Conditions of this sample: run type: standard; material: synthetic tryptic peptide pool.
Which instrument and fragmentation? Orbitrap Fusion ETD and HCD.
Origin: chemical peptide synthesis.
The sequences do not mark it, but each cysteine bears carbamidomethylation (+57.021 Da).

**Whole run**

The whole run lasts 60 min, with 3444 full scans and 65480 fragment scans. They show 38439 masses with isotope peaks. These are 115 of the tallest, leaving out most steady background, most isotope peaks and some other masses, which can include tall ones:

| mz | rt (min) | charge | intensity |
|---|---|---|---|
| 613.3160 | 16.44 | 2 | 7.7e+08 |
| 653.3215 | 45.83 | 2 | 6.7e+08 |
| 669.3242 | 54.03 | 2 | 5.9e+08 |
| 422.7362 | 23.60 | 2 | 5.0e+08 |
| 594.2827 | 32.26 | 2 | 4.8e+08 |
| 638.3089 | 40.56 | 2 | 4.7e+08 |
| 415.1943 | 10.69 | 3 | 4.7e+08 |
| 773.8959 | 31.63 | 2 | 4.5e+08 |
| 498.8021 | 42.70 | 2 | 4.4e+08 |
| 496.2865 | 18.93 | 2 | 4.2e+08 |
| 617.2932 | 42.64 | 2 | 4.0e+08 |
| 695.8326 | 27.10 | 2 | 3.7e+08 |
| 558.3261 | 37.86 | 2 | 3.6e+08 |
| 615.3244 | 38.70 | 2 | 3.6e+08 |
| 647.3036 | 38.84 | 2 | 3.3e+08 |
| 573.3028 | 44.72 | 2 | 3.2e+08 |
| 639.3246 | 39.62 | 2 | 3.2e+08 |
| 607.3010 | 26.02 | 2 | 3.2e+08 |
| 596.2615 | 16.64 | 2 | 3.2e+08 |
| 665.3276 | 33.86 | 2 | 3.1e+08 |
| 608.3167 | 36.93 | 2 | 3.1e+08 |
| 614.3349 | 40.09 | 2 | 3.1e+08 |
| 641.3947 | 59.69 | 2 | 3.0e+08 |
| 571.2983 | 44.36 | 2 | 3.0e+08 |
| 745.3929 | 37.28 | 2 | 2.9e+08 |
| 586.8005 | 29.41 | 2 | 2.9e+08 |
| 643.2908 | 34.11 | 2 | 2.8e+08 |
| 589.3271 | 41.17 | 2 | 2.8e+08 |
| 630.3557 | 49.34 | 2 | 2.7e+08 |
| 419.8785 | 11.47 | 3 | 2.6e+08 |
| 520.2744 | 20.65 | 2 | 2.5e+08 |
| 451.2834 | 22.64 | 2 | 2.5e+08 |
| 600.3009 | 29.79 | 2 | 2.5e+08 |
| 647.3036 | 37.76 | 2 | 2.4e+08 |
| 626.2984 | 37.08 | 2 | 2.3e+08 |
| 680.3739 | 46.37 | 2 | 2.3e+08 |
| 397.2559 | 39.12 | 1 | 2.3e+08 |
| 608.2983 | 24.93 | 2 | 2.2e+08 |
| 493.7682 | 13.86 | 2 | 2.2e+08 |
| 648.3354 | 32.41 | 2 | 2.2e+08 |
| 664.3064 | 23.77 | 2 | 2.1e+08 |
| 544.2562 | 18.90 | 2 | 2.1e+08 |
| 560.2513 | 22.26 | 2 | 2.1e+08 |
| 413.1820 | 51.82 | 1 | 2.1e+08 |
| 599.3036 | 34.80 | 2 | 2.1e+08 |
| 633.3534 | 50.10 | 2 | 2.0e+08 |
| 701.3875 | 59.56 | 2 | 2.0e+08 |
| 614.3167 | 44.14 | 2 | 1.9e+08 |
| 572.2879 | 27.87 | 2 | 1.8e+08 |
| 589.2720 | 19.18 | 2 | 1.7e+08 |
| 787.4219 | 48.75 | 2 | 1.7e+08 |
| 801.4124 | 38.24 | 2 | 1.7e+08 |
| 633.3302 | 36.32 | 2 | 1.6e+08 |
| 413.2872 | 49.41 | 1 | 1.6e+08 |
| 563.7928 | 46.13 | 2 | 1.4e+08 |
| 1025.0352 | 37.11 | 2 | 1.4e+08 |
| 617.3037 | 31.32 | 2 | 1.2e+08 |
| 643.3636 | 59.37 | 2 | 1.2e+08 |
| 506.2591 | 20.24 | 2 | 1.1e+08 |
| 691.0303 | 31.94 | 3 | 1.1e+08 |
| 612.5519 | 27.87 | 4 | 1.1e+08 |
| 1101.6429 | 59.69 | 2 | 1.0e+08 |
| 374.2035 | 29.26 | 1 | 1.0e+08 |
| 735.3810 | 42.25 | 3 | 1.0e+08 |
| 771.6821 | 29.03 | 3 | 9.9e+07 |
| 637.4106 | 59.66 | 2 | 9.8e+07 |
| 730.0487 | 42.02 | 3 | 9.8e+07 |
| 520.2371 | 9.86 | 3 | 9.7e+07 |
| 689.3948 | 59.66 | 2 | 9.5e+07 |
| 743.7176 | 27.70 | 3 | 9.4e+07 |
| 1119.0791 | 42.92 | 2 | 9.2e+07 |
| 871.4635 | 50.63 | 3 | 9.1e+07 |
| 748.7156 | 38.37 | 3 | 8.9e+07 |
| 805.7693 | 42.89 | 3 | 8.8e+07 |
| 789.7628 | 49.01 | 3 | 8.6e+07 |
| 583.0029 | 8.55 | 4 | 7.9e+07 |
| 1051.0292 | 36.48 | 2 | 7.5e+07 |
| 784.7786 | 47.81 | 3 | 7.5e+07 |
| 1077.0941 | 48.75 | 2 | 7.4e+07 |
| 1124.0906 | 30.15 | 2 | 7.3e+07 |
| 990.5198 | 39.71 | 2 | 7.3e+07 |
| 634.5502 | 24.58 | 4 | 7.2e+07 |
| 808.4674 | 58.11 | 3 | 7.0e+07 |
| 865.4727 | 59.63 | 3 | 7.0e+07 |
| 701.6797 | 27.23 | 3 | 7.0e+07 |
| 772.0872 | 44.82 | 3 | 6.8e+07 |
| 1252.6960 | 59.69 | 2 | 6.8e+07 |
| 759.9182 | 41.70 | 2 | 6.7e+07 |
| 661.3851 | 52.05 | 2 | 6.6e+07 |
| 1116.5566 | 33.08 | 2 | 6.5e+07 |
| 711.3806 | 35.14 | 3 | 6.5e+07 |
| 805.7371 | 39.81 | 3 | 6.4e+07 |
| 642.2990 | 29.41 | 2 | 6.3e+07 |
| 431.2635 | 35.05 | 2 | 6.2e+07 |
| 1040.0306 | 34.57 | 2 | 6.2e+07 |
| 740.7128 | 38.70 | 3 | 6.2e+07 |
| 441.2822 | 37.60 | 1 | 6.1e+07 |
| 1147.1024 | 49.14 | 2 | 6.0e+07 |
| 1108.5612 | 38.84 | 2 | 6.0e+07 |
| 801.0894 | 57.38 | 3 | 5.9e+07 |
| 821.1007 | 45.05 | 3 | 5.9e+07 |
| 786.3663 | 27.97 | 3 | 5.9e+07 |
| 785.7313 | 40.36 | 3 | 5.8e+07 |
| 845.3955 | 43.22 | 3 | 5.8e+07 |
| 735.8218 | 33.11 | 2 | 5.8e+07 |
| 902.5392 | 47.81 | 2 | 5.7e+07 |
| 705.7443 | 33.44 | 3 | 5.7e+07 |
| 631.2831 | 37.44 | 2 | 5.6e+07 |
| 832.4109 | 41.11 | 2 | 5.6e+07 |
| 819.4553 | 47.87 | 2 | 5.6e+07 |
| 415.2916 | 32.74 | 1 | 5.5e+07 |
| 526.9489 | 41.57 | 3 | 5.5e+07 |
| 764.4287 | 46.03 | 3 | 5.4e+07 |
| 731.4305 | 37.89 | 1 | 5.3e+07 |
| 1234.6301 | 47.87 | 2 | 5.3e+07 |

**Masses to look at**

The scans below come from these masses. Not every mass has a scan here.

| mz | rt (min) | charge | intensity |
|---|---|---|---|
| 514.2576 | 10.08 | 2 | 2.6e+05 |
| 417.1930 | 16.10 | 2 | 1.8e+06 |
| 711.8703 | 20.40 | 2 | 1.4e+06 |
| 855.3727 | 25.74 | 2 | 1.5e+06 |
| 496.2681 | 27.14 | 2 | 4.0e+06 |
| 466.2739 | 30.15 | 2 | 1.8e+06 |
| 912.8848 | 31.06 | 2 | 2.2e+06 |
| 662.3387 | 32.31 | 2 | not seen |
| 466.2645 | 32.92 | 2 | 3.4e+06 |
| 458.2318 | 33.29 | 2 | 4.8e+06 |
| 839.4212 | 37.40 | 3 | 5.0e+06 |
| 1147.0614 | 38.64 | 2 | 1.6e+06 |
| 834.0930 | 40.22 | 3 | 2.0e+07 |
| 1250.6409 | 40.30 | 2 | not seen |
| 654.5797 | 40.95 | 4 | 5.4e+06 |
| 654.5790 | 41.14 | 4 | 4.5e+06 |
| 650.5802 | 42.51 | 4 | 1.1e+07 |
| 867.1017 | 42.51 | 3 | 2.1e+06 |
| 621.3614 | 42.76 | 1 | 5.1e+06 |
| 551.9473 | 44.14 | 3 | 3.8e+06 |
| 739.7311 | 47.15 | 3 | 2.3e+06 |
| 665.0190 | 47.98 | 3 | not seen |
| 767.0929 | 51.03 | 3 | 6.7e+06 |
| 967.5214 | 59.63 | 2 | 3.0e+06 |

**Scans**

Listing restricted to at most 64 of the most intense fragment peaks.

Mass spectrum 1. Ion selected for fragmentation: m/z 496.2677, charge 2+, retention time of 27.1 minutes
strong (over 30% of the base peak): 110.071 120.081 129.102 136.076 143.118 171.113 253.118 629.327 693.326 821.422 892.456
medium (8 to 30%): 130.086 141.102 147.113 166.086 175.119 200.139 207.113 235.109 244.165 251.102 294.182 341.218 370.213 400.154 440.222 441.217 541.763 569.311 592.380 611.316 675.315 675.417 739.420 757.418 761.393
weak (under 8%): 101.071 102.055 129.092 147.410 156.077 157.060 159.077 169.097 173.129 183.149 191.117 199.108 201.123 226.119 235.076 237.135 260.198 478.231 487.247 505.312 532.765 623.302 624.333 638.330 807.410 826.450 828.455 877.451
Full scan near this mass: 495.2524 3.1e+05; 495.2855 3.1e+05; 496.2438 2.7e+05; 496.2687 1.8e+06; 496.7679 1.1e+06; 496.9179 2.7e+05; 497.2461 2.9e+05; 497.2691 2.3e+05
Annotation: {"y1 +F": 166.09, "y2 +S": 253.12, "y3 +M(ox)": 400.15, "y6 +PPV": 693.33, "y7 +K": 821.42, "y8 +A": 892.46, "b2 +VA": 171.11, "b6": 592.38, "b7 +M(ox)": 739.42, "b7++": 370.21, "b8 +S": 826.45, "y2-H2O": 235.11, "y6-CH4SO": 629.33, "y6-H2O": 675.32, "y7-CH4SO": 757.42, "y8-CH4SO": 828.46, "b7-CH4SO": 675.42, "a2": 143.12, "int(AK)": 200.14, "int(M(ox)S)": 235.08, "int(PPV)": 294.18, "int(PPVM(ox))": 441.22, "immonium F": 120.08}
Proposed sequence: VAKPPVM(ox)SF - 0.99

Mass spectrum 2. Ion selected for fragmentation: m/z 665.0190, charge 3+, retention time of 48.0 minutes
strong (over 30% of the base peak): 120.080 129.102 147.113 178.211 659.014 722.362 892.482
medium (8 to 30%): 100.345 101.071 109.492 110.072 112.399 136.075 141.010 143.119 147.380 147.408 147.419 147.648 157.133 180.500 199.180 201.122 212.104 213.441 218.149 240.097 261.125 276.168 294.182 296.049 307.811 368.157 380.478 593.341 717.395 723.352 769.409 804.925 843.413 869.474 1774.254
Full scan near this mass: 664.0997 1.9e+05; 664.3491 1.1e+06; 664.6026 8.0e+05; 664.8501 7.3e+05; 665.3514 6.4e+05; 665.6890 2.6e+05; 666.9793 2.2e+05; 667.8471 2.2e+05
Annotation: {"y1 +K": 147.11, "y2 +A": 218.15, "y5 +DFI": 593.34, "y6 +E": 722.36, "y8 +GL": 892.48, "y13++": 769.41, "y14++ +A": 804.93, "y1-H2O": 129.10, "y2-NH3": 201.12, "b2-NH3": 240.10, "b3-NH3": 368.16, "b7-NH3": 843.41, "a1": 101.07, "prec-H2O+++": 659.01, "int(FK)": 276.17, "immonium F": 120.08}
Proposed sequence: QQQAFKELQGLEDFIAK - 0.90

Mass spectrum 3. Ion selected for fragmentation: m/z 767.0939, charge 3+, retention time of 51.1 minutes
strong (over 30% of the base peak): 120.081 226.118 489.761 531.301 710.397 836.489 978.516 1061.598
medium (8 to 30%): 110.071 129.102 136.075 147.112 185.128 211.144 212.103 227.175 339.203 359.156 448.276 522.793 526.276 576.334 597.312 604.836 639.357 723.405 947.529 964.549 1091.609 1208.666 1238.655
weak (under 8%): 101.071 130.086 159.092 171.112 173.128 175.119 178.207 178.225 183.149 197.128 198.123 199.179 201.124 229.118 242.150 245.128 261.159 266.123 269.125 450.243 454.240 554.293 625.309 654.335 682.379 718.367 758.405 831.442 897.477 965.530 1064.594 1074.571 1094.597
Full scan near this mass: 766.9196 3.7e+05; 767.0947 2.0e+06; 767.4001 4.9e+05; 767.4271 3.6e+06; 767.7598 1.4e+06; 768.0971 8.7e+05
Annotation: {"y1 +K": 147.11, "y4 +STI": 448.28, "y5 +Q": 576.33, "y6 +F": 723.41, "y7 +L": 836.49, "y8 +Q": 964.55, "y9 +P": 1061.60, "y9++": 531.30, "y10 +F": 1208.67, "y10++": 604.84, "b2 +IF": 261.16, "b4 +HQ": 526.28, "b5 +L": 639.36, "b6 +A": 710.40, "b9 +PNG": 978.52, "b9++": 489.76, "b11 +IF": 1238.66, "y1-H2O": 129.10, "y1-NH3": 130.09, "y9-NH3++": 522.79, "b10-NH3": 1074.57, "int(GI)": 171.11, "int(LA)": 185.13, "int(PQ-CO)": 198.12, "int(PN)": 212.10, "int(PQ)": 226.12, "int(QL)": 242.15, "int(FP)": 245.13, "int(HQ)": 266.12, "int(PNG)": 269.13, "int(PQL)": 339.20, "int(HQLA)": 450.24, "immonium Q": 101.07, "immonium H": 110.07, "immonium F": 120.08}
Proposed sequence: IFHQLAPNGIFPQLFQSTIK - 0.99

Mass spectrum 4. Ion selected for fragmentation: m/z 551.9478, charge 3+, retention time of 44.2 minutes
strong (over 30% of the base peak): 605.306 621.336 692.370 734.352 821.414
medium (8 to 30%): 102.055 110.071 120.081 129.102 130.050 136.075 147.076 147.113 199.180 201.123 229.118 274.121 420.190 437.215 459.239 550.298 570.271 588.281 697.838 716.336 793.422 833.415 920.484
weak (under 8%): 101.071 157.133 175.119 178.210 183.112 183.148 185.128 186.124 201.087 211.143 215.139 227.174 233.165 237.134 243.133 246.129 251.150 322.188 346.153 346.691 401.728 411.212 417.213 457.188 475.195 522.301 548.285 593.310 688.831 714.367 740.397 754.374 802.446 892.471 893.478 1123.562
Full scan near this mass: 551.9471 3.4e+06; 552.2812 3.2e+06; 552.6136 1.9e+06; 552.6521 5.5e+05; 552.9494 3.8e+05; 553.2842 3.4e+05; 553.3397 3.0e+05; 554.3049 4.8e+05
Annotation: {"y1 +Q": 147.08, "y3 +CL": 420.19, "y4 +K": 548.29, "y5 +G": 605.31, "y6 +E": 734.35, "y7 +V": 833.42, "y7++": 417.21, "b2 +DL": 229.12, "b4 +AH": 437.22, "b5 +L": 550.30, "b6 +A": 621.34, "b7 +A": 692.37, "b7++": 346.69, "b8 +E": 821.41, "b8++": 411.21, "b9 +V": 920.48, "b13++": 697.84, "b14++ +L": 754.37, "y1-NH3": 130.05, "y2-NH3": 243.13, "y5-NH3": 588.28, "y6-H2O": 716.34, "b13-H2O++": 688.83, "a2": 201.12, "a5": 522.30, "a8": 793.42, "int(LA-CO)": 157.13, "int(LA)": 185.13, "int(GK)": 186.12, "int(AE)": 201.09, "int(CL-CO)": 246.13, "int(HL)": 251.15, "int(CL)": 274.12, "int(LAH)": 322.19, "int(GKC)": 346.15, "int(GKCL)": 459.24, "int(EGKC)": 475.20, "immonium Q": 101.07, "immonium E": 102.06, "immonium H": 110.07}
Proposed sequence: DLAHLAAEVEGKCLQ - 0.99

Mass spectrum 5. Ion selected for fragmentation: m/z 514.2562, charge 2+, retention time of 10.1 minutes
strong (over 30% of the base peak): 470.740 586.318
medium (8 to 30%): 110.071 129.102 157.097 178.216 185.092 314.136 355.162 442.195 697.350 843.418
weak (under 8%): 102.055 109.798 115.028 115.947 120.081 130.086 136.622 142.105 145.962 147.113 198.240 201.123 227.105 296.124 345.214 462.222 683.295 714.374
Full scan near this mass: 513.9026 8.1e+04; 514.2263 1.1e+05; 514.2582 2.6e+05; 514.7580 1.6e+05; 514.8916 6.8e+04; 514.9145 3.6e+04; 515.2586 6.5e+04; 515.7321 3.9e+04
Annotation: {"y1 +K": 147.11, "y3 +PT": 345.21, "y6 +PGS": 586.32, "y7 +Q": 714.37, "y8 +E": 843.42, "y9++ +P": 470.74, "b2 +SP": 185.09, "b3 +E": 314.14, "b4 +Q": 442.20, "b7 +PGS": 683.30, "y1-H2O": 129.10, "y1-NH3": 130.09, "y7-NH3": 697.35, "y9-NH3++": 462.22, "b3-H2O": 296.12, "a2": 157.10, "int(PE)": 227.11, "int(PEQ)": 355.16, "immonium E": 102.06}
Proposed sequence: SPEQPGSPTK - 0.99

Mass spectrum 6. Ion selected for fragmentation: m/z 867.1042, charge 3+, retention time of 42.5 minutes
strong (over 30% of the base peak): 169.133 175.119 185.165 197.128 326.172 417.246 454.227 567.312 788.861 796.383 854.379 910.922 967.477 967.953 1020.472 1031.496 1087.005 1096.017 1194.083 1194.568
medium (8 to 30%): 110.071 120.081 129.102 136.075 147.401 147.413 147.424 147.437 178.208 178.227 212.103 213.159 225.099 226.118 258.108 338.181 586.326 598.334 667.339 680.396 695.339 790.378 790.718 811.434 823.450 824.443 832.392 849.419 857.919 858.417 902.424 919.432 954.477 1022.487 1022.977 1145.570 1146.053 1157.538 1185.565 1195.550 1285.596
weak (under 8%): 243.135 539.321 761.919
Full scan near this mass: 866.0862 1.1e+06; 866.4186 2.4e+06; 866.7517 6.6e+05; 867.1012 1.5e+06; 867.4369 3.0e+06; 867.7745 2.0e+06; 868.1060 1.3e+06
Annotation: {"y1 +R": 175.12, "y3 +LE": 417.25, "y5 +YD": 695.34, "y6 +H": 832.39, "y7 +S": 919.43, "y8 +T": 1020.47, "y9 +H": 1157.54, "y10 +Q": 1285.60, "y12++ +YQ": 788.86, "y13++ +M": 854.38, "y14++ +L": 910.92, "y15++ +L": 967.48, "y16++ +Q": 1031.50, "y17++ +E": 1096.02, "y18++ +V": 1145.57, "y19++ +P": 1194.08, "y19+++": 796.38, "b2 +LV": 213.16, "y16-H2O++": 1022.49, "y16-NH3++": 1022.98, "y17-H2O++": 1087.01, "y19-NH3++": 1185.57, "a2": 185.17, "int(VP-CO)": 169.13, "int(VP)": 197.13, "int(SH)": 225.10, "int(LE)": 243.14, "int(EQ)": 258.11, "int(PVE)": 326.17, "int(PVEQ)": 454.23, "int(PVEQL)": 567.31, "int(PVEQLL)": 680.40, "immonium H": 110.07, "immonium Y": 136.08, "y18++ isotope": 1146.05, "y19++ isotope": 1194.57}
Proposed sequence: LVPVEQLLMYQQHTSHYDLER - 0.99

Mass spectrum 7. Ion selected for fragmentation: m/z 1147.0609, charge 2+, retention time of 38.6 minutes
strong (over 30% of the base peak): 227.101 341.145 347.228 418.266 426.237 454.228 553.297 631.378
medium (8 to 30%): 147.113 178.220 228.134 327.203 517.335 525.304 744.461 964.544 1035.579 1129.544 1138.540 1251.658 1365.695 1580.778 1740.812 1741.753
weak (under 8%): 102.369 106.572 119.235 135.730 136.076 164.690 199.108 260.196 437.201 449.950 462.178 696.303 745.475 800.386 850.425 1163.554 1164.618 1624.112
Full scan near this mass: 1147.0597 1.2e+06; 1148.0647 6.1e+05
Annotation: {"y1 +K": 147.11, "y2 +L": 260.20, "y3 +S": 347.23, "y4 +A": 418.27, "y5 +V": 517.34, "y6 +N": 631.38, "y7 +I": 744.46, "y9 +GY": 964.54, "y10 +A": 1035.58, "y11 +E": 1164.62, "y12 +S": 1251.66, "y13 +N": 1365.70, "y15 +SQ": 1580.78, "y16 +C": 1740.81, "b2 +PE": 227.10, "b3 +N": 341.15, "b4 +L": 454.23, "b5 +V": 553.30, "b4-NH3": 437.20, "b6-NH3": 696.30, "a2": 199.11, "a4": 426.24, "a5": 525.30, "prec-NH3++": 1138.54, "int(NL)": 228.13, "int(NLV)": 327.20, "immonium Y": 136.08, "y7 isotope": 745.48}
Proposed sequence: PENLVCSQNSEAGYINVASLK - 0.99

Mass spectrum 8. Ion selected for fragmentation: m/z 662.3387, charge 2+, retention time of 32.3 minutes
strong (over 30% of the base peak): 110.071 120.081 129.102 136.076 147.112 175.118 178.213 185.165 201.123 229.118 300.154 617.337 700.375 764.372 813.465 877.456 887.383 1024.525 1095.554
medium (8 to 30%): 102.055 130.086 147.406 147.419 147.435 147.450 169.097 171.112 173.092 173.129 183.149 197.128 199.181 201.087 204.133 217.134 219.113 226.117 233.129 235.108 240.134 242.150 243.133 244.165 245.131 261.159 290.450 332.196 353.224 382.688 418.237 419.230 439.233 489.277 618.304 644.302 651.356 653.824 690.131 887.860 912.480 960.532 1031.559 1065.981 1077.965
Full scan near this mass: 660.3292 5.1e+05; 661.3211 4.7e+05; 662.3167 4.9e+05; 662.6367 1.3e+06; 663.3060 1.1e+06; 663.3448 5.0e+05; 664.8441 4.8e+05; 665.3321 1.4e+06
Annotation: {"y1 +R": 175.12, "y4 +SGV": 418.24, "y5 +A": 489.28, "y6 +Q": 617.34, "y7 +M(ox)": 764.37, "y7++": 382.69, "y8 +L": 877.46, "y8++": 439.23, "y9 +F": 1024.53, "y10 +A": 1095.55, "b2 +VE": 229.12, "b3 +A": 300.15, "y7-CH4SO": 700.38, "y8-CH4SO": 813.47, "y9-CH4SO": 960.53, "y10-CH4SO": 1031.56, "a2": 201.12, "prec-NH3++": 653.82, "int(EA-CO)": 173.09, "int(EA)": 201.09, "int(AF)": 219.11, "int(FL)": 261.16, "int(AFL)": 332.20, "immonium E": 102.06, "immonium F": 120.08}
Proposed sequence: VEAFLM(ox)QASGVR - 0.99

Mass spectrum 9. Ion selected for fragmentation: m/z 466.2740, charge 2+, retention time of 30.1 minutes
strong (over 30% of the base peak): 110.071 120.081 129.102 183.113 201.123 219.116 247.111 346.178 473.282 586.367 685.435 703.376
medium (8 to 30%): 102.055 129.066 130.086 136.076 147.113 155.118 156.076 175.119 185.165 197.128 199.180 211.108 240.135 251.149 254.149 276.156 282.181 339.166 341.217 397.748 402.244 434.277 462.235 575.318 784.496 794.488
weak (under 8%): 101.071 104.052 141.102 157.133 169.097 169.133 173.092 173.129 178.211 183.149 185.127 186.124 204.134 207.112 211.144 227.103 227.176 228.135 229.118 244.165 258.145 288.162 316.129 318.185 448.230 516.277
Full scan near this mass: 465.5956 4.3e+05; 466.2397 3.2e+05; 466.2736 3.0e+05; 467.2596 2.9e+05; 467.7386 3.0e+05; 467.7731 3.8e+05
Annotation: {"y1 +R": 175.12, "y3 +LN": 402.24, "y4 +A": 473.28, "y5 +I": 586.37, "y6 +V": 685.44, "y7 +V": 784.50, "b2 +M(ox)V": 247.11, "b3 +V": 346.18, "b2-CH4SO": 183.11, "b3-CH4SO": 282.18, "a2": 219.12, "a3": 318.19, "prec-CH4SO++": 434.28, "immonium M": 104.05}
Proposed sequence: M(ox)VVIALNR - 0.99

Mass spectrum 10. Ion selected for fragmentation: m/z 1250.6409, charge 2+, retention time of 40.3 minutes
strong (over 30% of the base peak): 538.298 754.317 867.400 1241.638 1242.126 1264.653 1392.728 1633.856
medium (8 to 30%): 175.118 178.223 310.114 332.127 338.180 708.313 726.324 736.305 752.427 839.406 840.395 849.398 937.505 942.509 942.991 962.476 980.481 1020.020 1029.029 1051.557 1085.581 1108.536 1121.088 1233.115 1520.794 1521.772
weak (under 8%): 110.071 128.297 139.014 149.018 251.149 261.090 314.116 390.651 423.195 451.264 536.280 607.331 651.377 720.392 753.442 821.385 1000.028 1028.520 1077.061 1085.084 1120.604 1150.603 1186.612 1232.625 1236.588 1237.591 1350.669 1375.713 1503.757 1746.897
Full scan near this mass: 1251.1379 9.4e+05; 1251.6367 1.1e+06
Annotation: {"y1 +R": 175.12, "y2 +Y": 338.18, "y3 +L": 451.26, "y4 +S": 538.30, "y5 +I": 651.38, "y6 +T": 752.43, "y8 +GQ": 937.51, "y9 +N": 1051.56, "y10 +V": 1150.60, "y11 +N": 1264.65, "y12 +Q": 1392.73, "y13 +Q": 1520.79, "y14 +L": 1633.86, "y15 +I": 1746.90, "y16++ +H": 942.51, "y17++ +D": 1000.03, "y18++ +G": 1028.52, "y19++ +I": 1085.08, "y20++ +A": 1120.60, "b2 +EM": 261.09, "b3 +A": 332.13, "b7": 754.32, "b8 +I": 867.40, "b9 +L": 980.48, "b10 +Q": 1108.54, "b11 +Q": 1236.59, "b12 +N": 1350.67, "y12-NH3": 1375.71, "y13-NH3": 1503.76, "y18-NH3++": 1020.02, "b3-H2O": 314.12, "b7-H2O": 736.31, "b8-H2O": 849.40, "b9-H2O": 962.48, "a7": 726.32, "a8": 839.41, "prec-H2O++": 1241.64, "prec-NH3++": 1242.13, "int(HI)": 251.15, "int(GDH)": 310.11, "int(IGDH)": 423.20, "immonium H": 110.07, "y6 isotope": 753.44, "a8 isotope": 840.40, "y20++ isotope": 1121.09, "b11 isotope": 1237.59, "y13 isotope": 1521.77}
Proposed sequence: EMAIGDHILQQNVNGQTISLYR - 0.99

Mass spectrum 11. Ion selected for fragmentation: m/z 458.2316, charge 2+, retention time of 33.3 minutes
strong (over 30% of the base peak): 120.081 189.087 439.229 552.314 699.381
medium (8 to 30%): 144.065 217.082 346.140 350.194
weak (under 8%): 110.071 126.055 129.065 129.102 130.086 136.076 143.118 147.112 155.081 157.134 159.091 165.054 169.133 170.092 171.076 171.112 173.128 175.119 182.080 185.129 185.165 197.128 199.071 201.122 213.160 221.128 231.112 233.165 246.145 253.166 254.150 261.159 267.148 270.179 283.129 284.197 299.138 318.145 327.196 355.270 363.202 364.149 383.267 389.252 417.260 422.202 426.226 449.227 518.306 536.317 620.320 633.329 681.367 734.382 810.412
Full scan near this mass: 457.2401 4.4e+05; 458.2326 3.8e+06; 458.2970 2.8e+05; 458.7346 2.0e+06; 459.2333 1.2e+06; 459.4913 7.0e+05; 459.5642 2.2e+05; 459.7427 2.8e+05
Annotation: {"y1 +Y": 182.08, "y2 +T": 283.13, "y3 +R": 439.23, "y4 +L": 552.31, "y5 +F": 699.38, "y5++": 350.19, "b2 +DT": 217.08, "b3 +F": 364.15, "b5 +LR": 633.33, "b6 +T": 734.38, "y3-NH3": 422.20, "y5-H2O": 681.37, "b2-H2O": 199.07, "b3-H2O": 346.14, "a2": 189.09, "prec-H2O++": 449.23, "int(FL-CO)": 233.17, "int(FL)": 261.16, "int(FLR)": 417.26, "int(TFLR)": 518.31, "immonium F": 120.08, "immonium Y": 136.08}
Proposed sequence: DTFLRTY - 0.99

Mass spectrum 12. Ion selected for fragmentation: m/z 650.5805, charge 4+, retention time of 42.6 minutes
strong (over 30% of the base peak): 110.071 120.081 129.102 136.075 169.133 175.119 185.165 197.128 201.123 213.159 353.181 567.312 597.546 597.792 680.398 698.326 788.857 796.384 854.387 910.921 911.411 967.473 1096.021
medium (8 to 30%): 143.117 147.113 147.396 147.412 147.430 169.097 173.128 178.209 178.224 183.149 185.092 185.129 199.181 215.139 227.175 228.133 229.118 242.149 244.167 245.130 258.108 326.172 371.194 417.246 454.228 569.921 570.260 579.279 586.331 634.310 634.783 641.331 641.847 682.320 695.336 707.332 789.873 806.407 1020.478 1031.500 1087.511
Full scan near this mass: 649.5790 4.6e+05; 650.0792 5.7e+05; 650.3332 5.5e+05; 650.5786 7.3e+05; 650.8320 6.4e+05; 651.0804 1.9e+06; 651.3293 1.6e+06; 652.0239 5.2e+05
Same neutral mass as scan 6, in a different charge state and at about the same time. The peaks in common include that scan's y8, y12++, y13++, y14++, y15++, y16++, y17++ and y19+++.
Annotation: {"y1 +R": 175.12, "y3 +LE": 417.25, "y5 +YD": 695.34, "y8 +TSH": 1020.48, "y9++ +H": 579.28, "y11++ +QQ": 707.33, "y12++ +Y": 788.86, "y13++ +M": 854.39, "y13+++": 569.92, "y14++ +L": 910.92, "y15++ +L": 967.47, "y16++ +Q": 1031.50, "y17++ +E": 1096.02, "y19+++ +PV": 796.38, "y19++++": 597.55, "b2 +LV": 213.16, "y9-H2O++": 570.26, "y10-NH3++": 634.78, "y11-H2O++": 698.33, "y17-NH3++": 1087.51, "a2": 185.17, "int(VP-CO)": 169.13, "int(VP)": 197.13, "int(LL-CO)": 199.18, "int(VE-CO)": 201.12, "int(LL)": 227.18, "int(VE)": 229.12, "int(QL)": 242.15, "int(LM)": 245.13, "int(EQ)": 258.11, "int(PVE)": 326.17, "int(EQL-H2O)": 353.18, "int(EQL)": 371.19, "int(PVEQ)": 454.23, "int(PVEQL)": 567.31, "int(PVEQLL)": 680.40, "immonium H": 110.07, "immonium Y": 136.08, "y19++++ isotope": 597.79, "y14++ isotope": 911.41}
Proposed sequence: LVPVEQLLMYQQHTSHYDLER - 0.99

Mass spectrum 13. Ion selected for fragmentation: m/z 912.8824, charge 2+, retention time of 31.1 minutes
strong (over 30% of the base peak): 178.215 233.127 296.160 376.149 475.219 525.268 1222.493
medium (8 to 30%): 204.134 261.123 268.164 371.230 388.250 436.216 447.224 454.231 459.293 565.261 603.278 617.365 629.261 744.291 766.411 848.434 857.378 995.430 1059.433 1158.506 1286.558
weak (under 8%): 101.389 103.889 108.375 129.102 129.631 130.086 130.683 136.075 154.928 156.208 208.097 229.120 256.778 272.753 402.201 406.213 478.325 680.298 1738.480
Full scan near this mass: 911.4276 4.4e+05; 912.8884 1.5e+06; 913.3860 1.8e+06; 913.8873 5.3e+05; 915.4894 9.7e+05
Annotation: {"y2 +GK": 204.13, "y5 +YM(ox)D": 629.26, "y6 +D": 744.29, "y7 +I": 857.38, "y9 +SD": 1059.43, "y10 +Y": 1222.49, "b2 +PY": 261.12, "b3 +D": 376.15, "b4 +V": 475.22, "b5 +Q": 603.28, "y1-H2O": 129.10, "y1-NH3": 130.09, "y4-CH4SO": 402.20, "y5-CH4SO": 565.26, "y6-CH4SO": 680.30, "y9-CH4SO": 995.43, "y10-CH4SO": 1158.51, "y11-CH4SO": 1286.56, "a2": 233.13, "a4": 447.22, "int(DI)": 229.12, "immonium Y": 136.08}
Proposed sequence: PYDVQYSDIDYM(ox)DGK - 0.99

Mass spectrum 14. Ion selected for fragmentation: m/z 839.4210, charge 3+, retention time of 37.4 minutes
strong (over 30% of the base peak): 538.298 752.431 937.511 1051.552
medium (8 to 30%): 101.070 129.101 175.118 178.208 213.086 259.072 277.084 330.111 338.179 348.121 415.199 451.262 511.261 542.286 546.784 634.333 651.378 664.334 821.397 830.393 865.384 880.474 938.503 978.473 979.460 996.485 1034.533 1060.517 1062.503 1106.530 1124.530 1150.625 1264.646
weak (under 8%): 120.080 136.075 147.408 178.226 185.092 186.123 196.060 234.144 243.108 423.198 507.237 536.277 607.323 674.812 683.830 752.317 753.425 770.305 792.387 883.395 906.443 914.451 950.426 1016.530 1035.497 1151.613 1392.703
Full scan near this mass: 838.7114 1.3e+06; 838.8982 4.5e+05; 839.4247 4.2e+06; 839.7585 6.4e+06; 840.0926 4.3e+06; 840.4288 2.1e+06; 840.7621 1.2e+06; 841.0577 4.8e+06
Compared with scan 10, this peptide measures about 15.97 Da heavier. Recurring here: that scan's y4, y5, y6, y8, y9, y10, y11 and y12. Moved by the same mass: that scan's b7 to 770.31, b10 to 1124.53.
Annotation: {"y1 +R": 175.12, "y2 +Y": 338.18, "y3 +L": 451.26, "y4 +S": 538.30, "y5 +I": 651.38, "y6 +T": 752.43, "y7 +Q": 880.47, "y8 +G": 937.51, "y9 +N": 1051.55, "y10 +V": 1150.63, "y11 +N": 1264.65, "y12 +Q": 1392.70, "b2 +EM(ox)": 277.08, "b3 +A": 348.12, "b7": 770.31, "b8 +I": 883.40, "b9 +L": 996.49, "b10 +Q": 1124.53, "b12++ +QN": 683.83, "y5-NH3": 634.33, "y9-NH3": 1034.53, "b2-CH4SO": 213.09, "b2-H2O": 259.07, "b3-H2O": 330.11, "b7-H2O": 752.32, "b8-H2O": 865.38, "b9-H2O": 978.47, "b10-H2O": 1106.53, "b12-H2O++": 674.81, "int(QN)": 243.11, "int(IGDH)": 423.20, "immonium Q": 101.07, "immonium Y": 136.08, "y6 isotope": 753.43, "y8 isotope": 938.50, "y10 isotope": 1151.61}
Proposed sequence: EM(ox)AIGDHILQQNVNGQTISLYR - 0.99

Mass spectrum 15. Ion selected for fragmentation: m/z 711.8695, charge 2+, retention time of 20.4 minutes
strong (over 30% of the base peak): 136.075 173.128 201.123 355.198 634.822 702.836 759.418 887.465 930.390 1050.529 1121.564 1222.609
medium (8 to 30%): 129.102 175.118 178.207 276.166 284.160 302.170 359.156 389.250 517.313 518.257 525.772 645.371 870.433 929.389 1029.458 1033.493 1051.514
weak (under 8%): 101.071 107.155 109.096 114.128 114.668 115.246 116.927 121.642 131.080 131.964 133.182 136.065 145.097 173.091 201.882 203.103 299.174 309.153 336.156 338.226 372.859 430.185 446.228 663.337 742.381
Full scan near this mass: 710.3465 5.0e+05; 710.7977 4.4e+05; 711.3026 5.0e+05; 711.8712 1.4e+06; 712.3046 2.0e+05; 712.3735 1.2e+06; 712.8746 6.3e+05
Annotation: {"y1 +R": 175.12, "y2 +T": 276.17, "y3 +I": 389.25, "y4 +Q": 517.31, "y5 +Q": 645.37, "y6 +N": 759.42, "y7 +Q": 887.47, "y8 +Y": 1050.53, "y8++": 525.77, "y9 +A": 1121.56, "y10 +T": 1222.61, "b2 +TV": 201.12, "b3 +T": 302.17, "y6-NH3": 742.38, "y7-NH3": 870.43, "y8-NH3": 1033.49, "b3-H2O": 284.16, "b4-H2O": 355.20, "b5-H2O": 518.26, "a2": 173.13, "int(TA-CO)": 145.10, "int(TA)": 173.09, "int(TAY)": 336.16, "immonium Q": 101.07, "immonium Y": 136.08}
Proposed sequence: TVTAYQNQQITR - 0.99

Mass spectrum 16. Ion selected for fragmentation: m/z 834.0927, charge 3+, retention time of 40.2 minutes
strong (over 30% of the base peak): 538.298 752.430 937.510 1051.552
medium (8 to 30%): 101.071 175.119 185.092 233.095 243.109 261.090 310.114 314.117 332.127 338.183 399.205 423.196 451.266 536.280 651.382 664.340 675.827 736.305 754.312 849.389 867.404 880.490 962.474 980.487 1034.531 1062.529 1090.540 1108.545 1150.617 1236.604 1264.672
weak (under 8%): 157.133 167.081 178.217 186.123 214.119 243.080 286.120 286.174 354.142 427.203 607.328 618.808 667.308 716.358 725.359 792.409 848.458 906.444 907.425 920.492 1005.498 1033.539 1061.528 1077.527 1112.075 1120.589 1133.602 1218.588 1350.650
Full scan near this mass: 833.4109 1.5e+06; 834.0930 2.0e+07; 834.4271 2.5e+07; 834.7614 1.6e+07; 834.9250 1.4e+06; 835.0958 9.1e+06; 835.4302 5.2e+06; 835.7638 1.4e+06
Same neutral mass as scan 10, at another charge and at about the same time. Recurring here: scan 10's y4, y5, y6, y8, y9, y10, y11 and y20++.
Annotation: {"y1 +R": 175.12, "y2 +Y": 338.18, "y3 +L": 451.27, "y4 +S": 538.30, "y5 +I": 651.38, "y6 +T": 752.43, "y7 +Q": 880.49, "y8 +G": 937.51, "y9 +N": 1051.55, "y10 +V": 1150.62, "y11 +N": 1264.67, "y20++": 1120.59, "b2 +EM": 261.09, "b3 +A": 332.13, "b7": 754.31, "b8 +I": 867.40, "b9 +L": 980.49, "b10 +Q": 1108.55, "b11 +Q": 1236.60, "b11++": 618.81, "b12 +N": 1350.65, "b12++": 675.83, "b13++ +V": 725.36, "y8-NH3": 920.49, "y9-H2O": 1033.54, "y9-NH3": 1034.53, "y10-NH3": 1133.60, "y20-NH3++": 1112.08, "b2-H2O": 243.08, "b3-H2O": 314.12, "b4-H2O": 427.20, "b7-H2O": 736.31, "b8-H2O": 849.39, "b9-H2O": 962.47, "b10-H2O": 1090.54, "b11-H2O": 1218.59, "b12-NH3++": 667.31, "b13-H2O++": 716.36, "a2": 233.10, "int(NV-CO)": 186.12, "int(NV)": 214.12, "int(QN)": 243.11, "int(GDH)": 310.11, "int(VNGQ)": 399.21, "int(IGDH)": 423.20, "immonium Q": 101.07}
Proposed sequence: EMAIGDHILQQNVNGQTISLYR - 0.99

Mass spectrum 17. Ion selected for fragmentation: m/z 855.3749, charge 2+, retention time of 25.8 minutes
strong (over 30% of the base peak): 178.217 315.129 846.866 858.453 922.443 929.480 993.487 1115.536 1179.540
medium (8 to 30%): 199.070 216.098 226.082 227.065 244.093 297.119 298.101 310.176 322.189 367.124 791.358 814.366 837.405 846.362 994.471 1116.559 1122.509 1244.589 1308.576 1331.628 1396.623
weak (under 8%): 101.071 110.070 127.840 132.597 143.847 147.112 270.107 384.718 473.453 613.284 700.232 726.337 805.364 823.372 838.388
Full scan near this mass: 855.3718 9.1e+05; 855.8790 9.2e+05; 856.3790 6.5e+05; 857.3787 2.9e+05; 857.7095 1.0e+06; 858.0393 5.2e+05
Annotation: {"y2 +FR": 322.19, "y5 +QM(ox)E": 726.34, "y7 +PV": 922.44, "y8 +A": 993.49, "y9 +E": 1122.51, "y10 +G": 1179.54, "y11 +E": 1308.58, "y14++ +DAS": 791.36, "b2 +QD": 244.09, "b3 +A": 315.13, "y7-CH4SO": 858.45, "y8-CH4SO": 929.48, "y10-CH4SO": 1115.54, "y11-CH4SO": 1244.59, "y12-CH4SO": 1331.63, "b2-H2O": 226.08, "b2-NH3": 227.07, "b3-H2O": 297.12, "b3-NH3": 298.10, "b7-NH3": 700.23, "a1": 101.07, "a2": 216.10, "prec-CH4SO++": 823.37, "prec-H2O++": 846.36, "prec-NH3++": 846.87}
Proposed sequence: QDASEGEAPVQM(ox)EFR - 0.99

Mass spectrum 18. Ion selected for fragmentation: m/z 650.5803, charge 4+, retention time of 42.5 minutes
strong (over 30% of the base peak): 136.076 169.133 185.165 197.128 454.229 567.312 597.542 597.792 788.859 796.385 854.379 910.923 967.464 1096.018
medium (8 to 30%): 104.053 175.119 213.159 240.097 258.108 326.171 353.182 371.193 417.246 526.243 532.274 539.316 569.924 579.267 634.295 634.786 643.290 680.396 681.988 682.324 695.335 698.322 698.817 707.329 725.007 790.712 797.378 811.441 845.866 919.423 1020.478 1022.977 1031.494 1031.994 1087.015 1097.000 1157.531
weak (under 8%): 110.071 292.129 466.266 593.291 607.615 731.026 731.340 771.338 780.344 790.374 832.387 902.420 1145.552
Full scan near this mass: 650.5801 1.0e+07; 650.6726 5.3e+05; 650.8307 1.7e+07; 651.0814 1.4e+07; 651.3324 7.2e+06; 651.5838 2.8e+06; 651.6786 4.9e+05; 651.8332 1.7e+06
Same precursor as scan 12 and at about the same time. Shared peaks include scan 12's y13++, y13+++, y14++, y15++, y16++, y17++, y19+++ and y19++++.
Annotation: {"y1 +R": 175.12, "y3 +LE": 417.25, "y4 +D": 532.27, "y5 +Y": 695.34, "y6 +H": 832.39, "y7 +S": 919.42, "y8 +T": 1020.48, "y9 +H": 1157.53, "y9++": 579.27, "y11++ +QQ": 707.33, "y12++ +Y": 788.86, "y12+++": 526.24, "y13++ +M": 854.38, "y13+++": 569.92, "y14++ +L": 910.92, "y14+++": 607.62, "y15++ +L": 967.46, "y16++ +Q": 1031.49, "y17++ +E": 1096.02, "y18++ +V": 1145.55, "y19+++ +P": 796.39, "y19++++": 597.54, "b2 +LV": 213.16, "y10-H2O++": 634.30, "y10-NH3++": 634.79, "y11-H2O++": 698.32, "y11-NH3++": 698.82, "y12-NH3++": 780.34, "y13-NH3++": 845.87, "y16-NH3++": 1022.98, "y17-H2O++": 1087.02, "a2": 185.17, "int(VP-CO)": 169.13, "int(VP)": 197.13, "int(EQ-H2O)": 240.10, "int(EQ)": 258.11, "int(YQ)": 292.13, "int(PVE)": 326.17, "int(EQL-H2O)": 353.18, "int(EQL)": 371.19, "int(PVEQ)": 454.23, "int(PVEQL)": 567.31, "int(PVEQLL)": 680.40, "immonium M": 104.05, "immonium H": 110.07, "immonium Y": 136.08, "y19++++ isotope": 597.79, "y16++ isotope": 1031.99}
Proposed sequence: LVPVEQLLMYQQHTSHYDLER - 0.99

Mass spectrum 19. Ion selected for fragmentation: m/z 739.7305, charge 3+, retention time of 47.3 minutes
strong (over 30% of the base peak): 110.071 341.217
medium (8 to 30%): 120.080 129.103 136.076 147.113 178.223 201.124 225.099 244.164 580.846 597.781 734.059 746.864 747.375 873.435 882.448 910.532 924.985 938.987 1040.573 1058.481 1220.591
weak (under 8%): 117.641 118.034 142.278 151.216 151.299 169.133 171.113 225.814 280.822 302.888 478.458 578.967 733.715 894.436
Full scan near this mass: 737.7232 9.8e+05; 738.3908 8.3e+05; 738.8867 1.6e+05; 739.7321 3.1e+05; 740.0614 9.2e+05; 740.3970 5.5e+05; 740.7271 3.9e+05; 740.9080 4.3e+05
Annotation: {"y1 +K": 147.11, "y2 +P": 244.16, "y3 +P": 341.22, "y3++": 171.11, "y9": 910.53, "y11++ +HL": 580.85, "y20++": 1040.57, "b2 +HS": 225.10, "b11++": 597.78, "b14++ +LAN": 746.86, "b17++ +LTG": 882.45, "b18++ +L": 938.99, "y1-H2O": 129.10, "b17-H2O++": 873.44, "prec-H2O+++": 733.72, "prec-NH3+++": 734.06, "int(LS)": 201.12, "immonium H": 110.07, "immonium F": 120.08, "b14++ isotope": 747.38}
Proposed sequence: HSALSDADIFHLANLTGLPPK - 0.99

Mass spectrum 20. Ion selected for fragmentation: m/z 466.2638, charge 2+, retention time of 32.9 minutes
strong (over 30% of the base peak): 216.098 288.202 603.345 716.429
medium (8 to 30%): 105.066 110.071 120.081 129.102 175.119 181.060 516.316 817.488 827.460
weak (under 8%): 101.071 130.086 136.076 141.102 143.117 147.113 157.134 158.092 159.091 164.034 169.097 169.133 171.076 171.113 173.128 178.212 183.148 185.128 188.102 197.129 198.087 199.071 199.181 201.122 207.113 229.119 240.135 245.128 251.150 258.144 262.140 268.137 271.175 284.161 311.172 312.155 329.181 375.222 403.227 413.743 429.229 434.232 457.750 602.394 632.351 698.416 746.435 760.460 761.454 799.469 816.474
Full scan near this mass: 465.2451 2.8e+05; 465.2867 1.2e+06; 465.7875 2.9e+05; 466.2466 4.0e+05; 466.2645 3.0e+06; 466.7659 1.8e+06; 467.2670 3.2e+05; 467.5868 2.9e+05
Annotation: {"y1 +R": 175.12, "y2 +I": 288.20, "y3 +D": 403.23, "y4 +L": 516.32, "y5 +S": 603.35, "y6 +L": 716.43, "b2 +SQ": 216.10, "b3 +L": 329.18, "y1-NH3": 158.09, "y2-NH3": 271.18, "y6-H2O": 698.42, "y7-NH3": 827.46, "y7-H2O++": 413.74, "b2-H2O": 198.09, "b2-NH3": 199.07, "b3-H2O": 311.17, "b3-NH3": 312.16, "a2": 188.10, "prec-NH3++": 457.75, "int(LS-CO)": 173.13, "int(LS)": 201.12, "int(LD)": 229.12, "int(LSLD)": 429.23, "immonium Q": 101.07}
Proposed sequence: SQLSLDIR - 0.99

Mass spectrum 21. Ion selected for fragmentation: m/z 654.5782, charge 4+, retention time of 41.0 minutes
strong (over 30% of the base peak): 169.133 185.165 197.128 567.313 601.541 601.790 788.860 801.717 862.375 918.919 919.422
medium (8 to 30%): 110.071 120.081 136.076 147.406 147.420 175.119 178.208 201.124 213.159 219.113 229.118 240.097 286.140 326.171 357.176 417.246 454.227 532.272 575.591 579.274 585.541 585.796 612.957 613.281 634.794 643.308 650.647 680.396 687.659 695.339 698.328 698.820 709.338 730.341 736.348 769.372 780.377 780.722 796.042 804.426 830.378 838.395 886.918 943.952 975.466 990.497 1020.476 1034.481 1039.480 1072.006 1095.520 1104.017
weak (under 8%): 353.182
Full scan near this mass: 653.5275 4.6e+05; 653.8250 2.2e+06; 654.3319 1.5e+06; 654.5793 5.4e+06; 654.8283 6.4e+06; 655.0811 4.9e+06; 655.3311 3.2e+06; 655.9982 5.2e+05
Relative to scan 12, this peptide measures about 15.99 Da heavier. Shared peaks include that scan's b2, y1, y3, y5, y8, y9++ and y12++. Moved by the same mass, divided by the ion's charge: scan 12's y13++ to 862.38, y14++ to 918.92, y15++ to 975.47, y16++ to 1039.48, y17++ to 1104.02.
Annotation: {"y1 +R": 175.12, "y3 +LE": 417.25, "y4 +D": 532.27, "y5 +Y": 695.34, "y7 +SH": 919.42, "y8 +T": 1020.48, "y9++ +H": 579.27, "y10++ +Q": 643.31, "y12++ +YQ": 788.86, "y13++ +M(ox)": 862.38, "y14++ +L": 918.92, "y14+++": 612.96, "y15++ +L": 975.47, "y15+++": 650.65, "y16++ +Q": 1039.48, "y17++ +E": 1104.02, "y17+++": 736.35, "y18+++ +V": 769.37, "y19+++ +P": 801.72, "y19++++": 601.54, "b2 +LV": 213.16, "y10-NH3++": 634.79, "y11-H2O++": 698.33, "y11-NH3++": 698.82, "y13-CH4SO++": 830.38, "y14-CH4SO++": 886.92, "y17-CH4SO++": 1072.01, "y17-NH3++": 1095.52, "a2": 185.17, "int(VP-CO)": 169.13, "int(VP)": 197.13, "int(VE-CO)": 201.12, "int(VE)": 229.12, "int(PVE)": 326.17, "int(VEQ)": 357.18, "int(PVEQ)": 454.23, "int(PVEQL)": 567.31, "int(PVEQLL)": 680.40, "immonium H": 110.07, "immonium Y": 136.08, "y19++++ isotope": 601.79, "y14+++ isotope": 613.28}
Proposed sequence: LVPVEQLLM(ox)YQQHTSHYDLER - 0.99

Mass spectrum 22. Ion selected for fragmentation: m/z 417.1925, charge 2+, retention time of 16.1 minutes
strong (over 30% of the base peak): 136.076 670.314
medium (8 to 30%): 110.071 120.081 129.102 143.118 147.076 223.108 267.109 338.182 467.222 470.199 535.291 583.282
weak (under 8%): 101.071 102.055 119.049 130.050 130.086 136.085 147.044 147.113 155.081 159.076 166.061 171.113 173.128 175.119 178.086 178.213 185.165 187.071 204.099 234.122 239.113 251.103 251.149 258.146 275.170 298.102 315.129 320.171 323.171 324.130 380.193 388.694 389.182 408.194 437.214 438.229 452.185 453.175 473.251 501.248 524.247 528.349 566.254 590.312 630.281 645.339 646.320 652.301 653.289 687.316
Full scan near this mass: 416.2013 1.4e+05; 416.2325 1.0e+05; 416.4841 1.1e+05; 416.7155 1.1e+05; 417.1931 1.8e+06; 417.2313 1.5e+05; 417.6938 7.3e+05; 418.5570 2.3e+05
Annotation: {"y1 +Q": 147.08, "y2 +G": 204.10, "y4 +HE": 470.20, "y5 +I": 583.28, "y6 +S": 670.31, "b2 +YS": 251.10, "b4 +IH": 501.25, "b5 +E": 630.28, "b6 +G": 687.32, "y1-NH3": 130.05, "y2-NH3": 187.07, "y3-H2O": 315.13, "y4-H2O": 452.19, "y4-NH3": 453.18, "y5-NH3": 566.25, "y6-H2O": 652.30, "y6-NH3": 653.29, "a2": 223.11, "a4": 473.25, "int(HE-CO)": 239.11, "int(IH)": 251.15, "int(HE)": 267.11, "int(SIH-H2O)": 320.17, "int(HEG)": 324.13, "int(SIH)": 338.18, "int(IHE)": 380.19, "int(IHEG)": 437.21, "int(SIHE)": 467.22, "immonium Q": 101.07, "immonium E": 102.06, "immonium H": 110.07, "immonium Y": 136.08}
Proposed sequence: YSIHEGQ - 0.99

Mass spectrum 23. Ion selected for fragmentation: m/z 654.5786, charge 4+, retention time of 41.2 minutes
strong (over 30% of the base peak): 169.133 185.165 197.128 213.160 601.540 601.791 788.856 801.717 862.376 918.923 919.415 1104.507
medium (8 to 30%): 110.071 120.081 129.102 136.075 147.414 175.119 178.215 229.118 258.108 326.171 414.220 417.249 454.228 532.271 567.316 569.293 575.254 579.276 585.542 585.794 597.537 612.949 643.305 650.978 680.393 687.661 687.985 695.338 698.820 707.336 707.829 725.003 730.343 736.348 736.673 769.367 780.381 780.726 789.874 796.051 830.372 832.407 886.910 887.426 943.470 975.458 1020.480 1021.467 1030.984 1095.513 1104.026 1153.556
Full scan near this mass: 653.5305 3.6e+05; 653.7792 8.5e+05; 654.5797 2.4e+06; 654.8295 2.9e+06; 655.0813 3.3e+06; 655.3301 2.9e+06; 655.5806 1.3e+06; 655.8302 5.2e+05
Same precursor as scan 21 and at about the same time. Shared peaks include scan 21's y14++, y14+++, y15++, y17++, y17+++, y18+++, y19+++ and y19++++.
Annotation: {"y1 +R": 175.12, "y3 +LE": 417.25, "y4 +D": 532.27, "y5 +Y": 695.34, "y6 +H": 832.41, "y7 +S": 919.42, "y8 +T": 1020.48, "y9++ +H": 579.28, "y10++ +Q": 643.31, "y11++ +Q": 707.34, "y12++ +Y": 788.86, "y13++ +M(ox)": 862.38, "y13+++": 575.25, "y14++ +L": 918.92, "y14+++": 612.95, "y15++ +L": 975.46, "y17++ +EQ": 1104.03, "y17+++": 736.35, "y18++ +V": 1153.56, "y18+++": 769.37, "y19+++ +P": 801.72, "y19++++": 601.54, "b2 +LV": 213.16, "y11-NH3++": 698.82, "y13-CH4SO++": 830.37, "y14-CH4SO++": 886.91, "y15-CH4SO++": 943.47, "y16-NH3++": 1030.98, "y17-NH3++": 1095.51, "a2": 185.17, "int(VP-CO)": 169.13, "int(VP)": 197.13, "int(VE)": 229.12, "int(EQ)": 258.11, "int(PVE)": 326.17, "int(PVEQ)": 454.23, "int(PVEQL)": 567.32, "int(PVEQLL)": 680.39, "immonium H": 110.07, "immonium Y": 136.08, "y19++++ isotope": 601.79, "y11++ isotope": 707.83, "y17+++ isotope": 736.67, "y14-CH4SO++ isotope": 887.43, "y8 isotope": 1021.47}
Proposed sequence: LVPVEQLLM(ox)YQQHTSHYDLER - 0.99

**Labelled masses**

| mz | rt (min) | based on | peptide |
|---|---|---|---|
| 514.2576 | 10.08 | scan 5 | SPEQPGSPTK |
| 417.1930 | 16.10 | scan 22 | YSIHEGQ |
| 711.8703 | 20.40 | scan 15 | TVTAYQNQQITR |
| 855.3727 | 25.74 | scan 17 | QDASEGEAPVQM(ox)EFR |
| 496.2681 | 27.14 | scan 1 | VAKPPVM(ox)SF |
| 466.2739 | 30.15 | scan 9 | M(ox)VVIALNR |
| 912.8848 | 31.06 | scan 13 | PYDVQYSDIDYM(ox)DGK |
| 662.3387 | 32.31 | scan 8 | VEAFLM(ox)QASGVR |
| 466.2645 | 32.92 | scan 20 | SQLSLDIR |
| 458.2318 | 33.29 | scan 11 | DTFLRTY |
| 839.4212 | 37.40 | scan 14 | EM(ox)AIGDHILQQNVNGQTISLYR |
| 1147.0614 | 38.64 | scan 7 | PENLVCSQNSEAGYINVASLK |
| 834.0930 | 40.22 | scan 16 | EMAIGDHILQQNVNGQTISLYR |
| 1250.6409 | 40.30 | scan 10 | EMAIGDHILQQNVNGQTISLYR |
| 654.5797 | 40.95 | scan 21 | LVPVEQLLM(ox)YQQHTSHYDLER |
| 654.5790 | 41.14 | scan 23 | LVPVEQLLM(ox)YQQHTSHYDLER |
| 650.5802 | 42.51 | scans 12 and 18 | LVPVEQLLMYQQHTSHYDLER |
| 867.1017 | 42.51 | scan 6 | LVPVEQLLMYQQHTSHYDLER |
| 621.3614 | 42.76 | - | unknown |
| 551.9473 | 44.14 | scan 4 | DLAHLAAEVEGKCLQ |
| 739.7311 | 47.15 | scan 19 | HSALSDADIFHLANLTGLPPK |
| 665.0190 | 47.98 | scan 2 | QQQAFKELQGLEDFIAK |
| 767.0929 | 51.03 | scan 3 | IFHQLAPNGIFPQLFQSTIK |
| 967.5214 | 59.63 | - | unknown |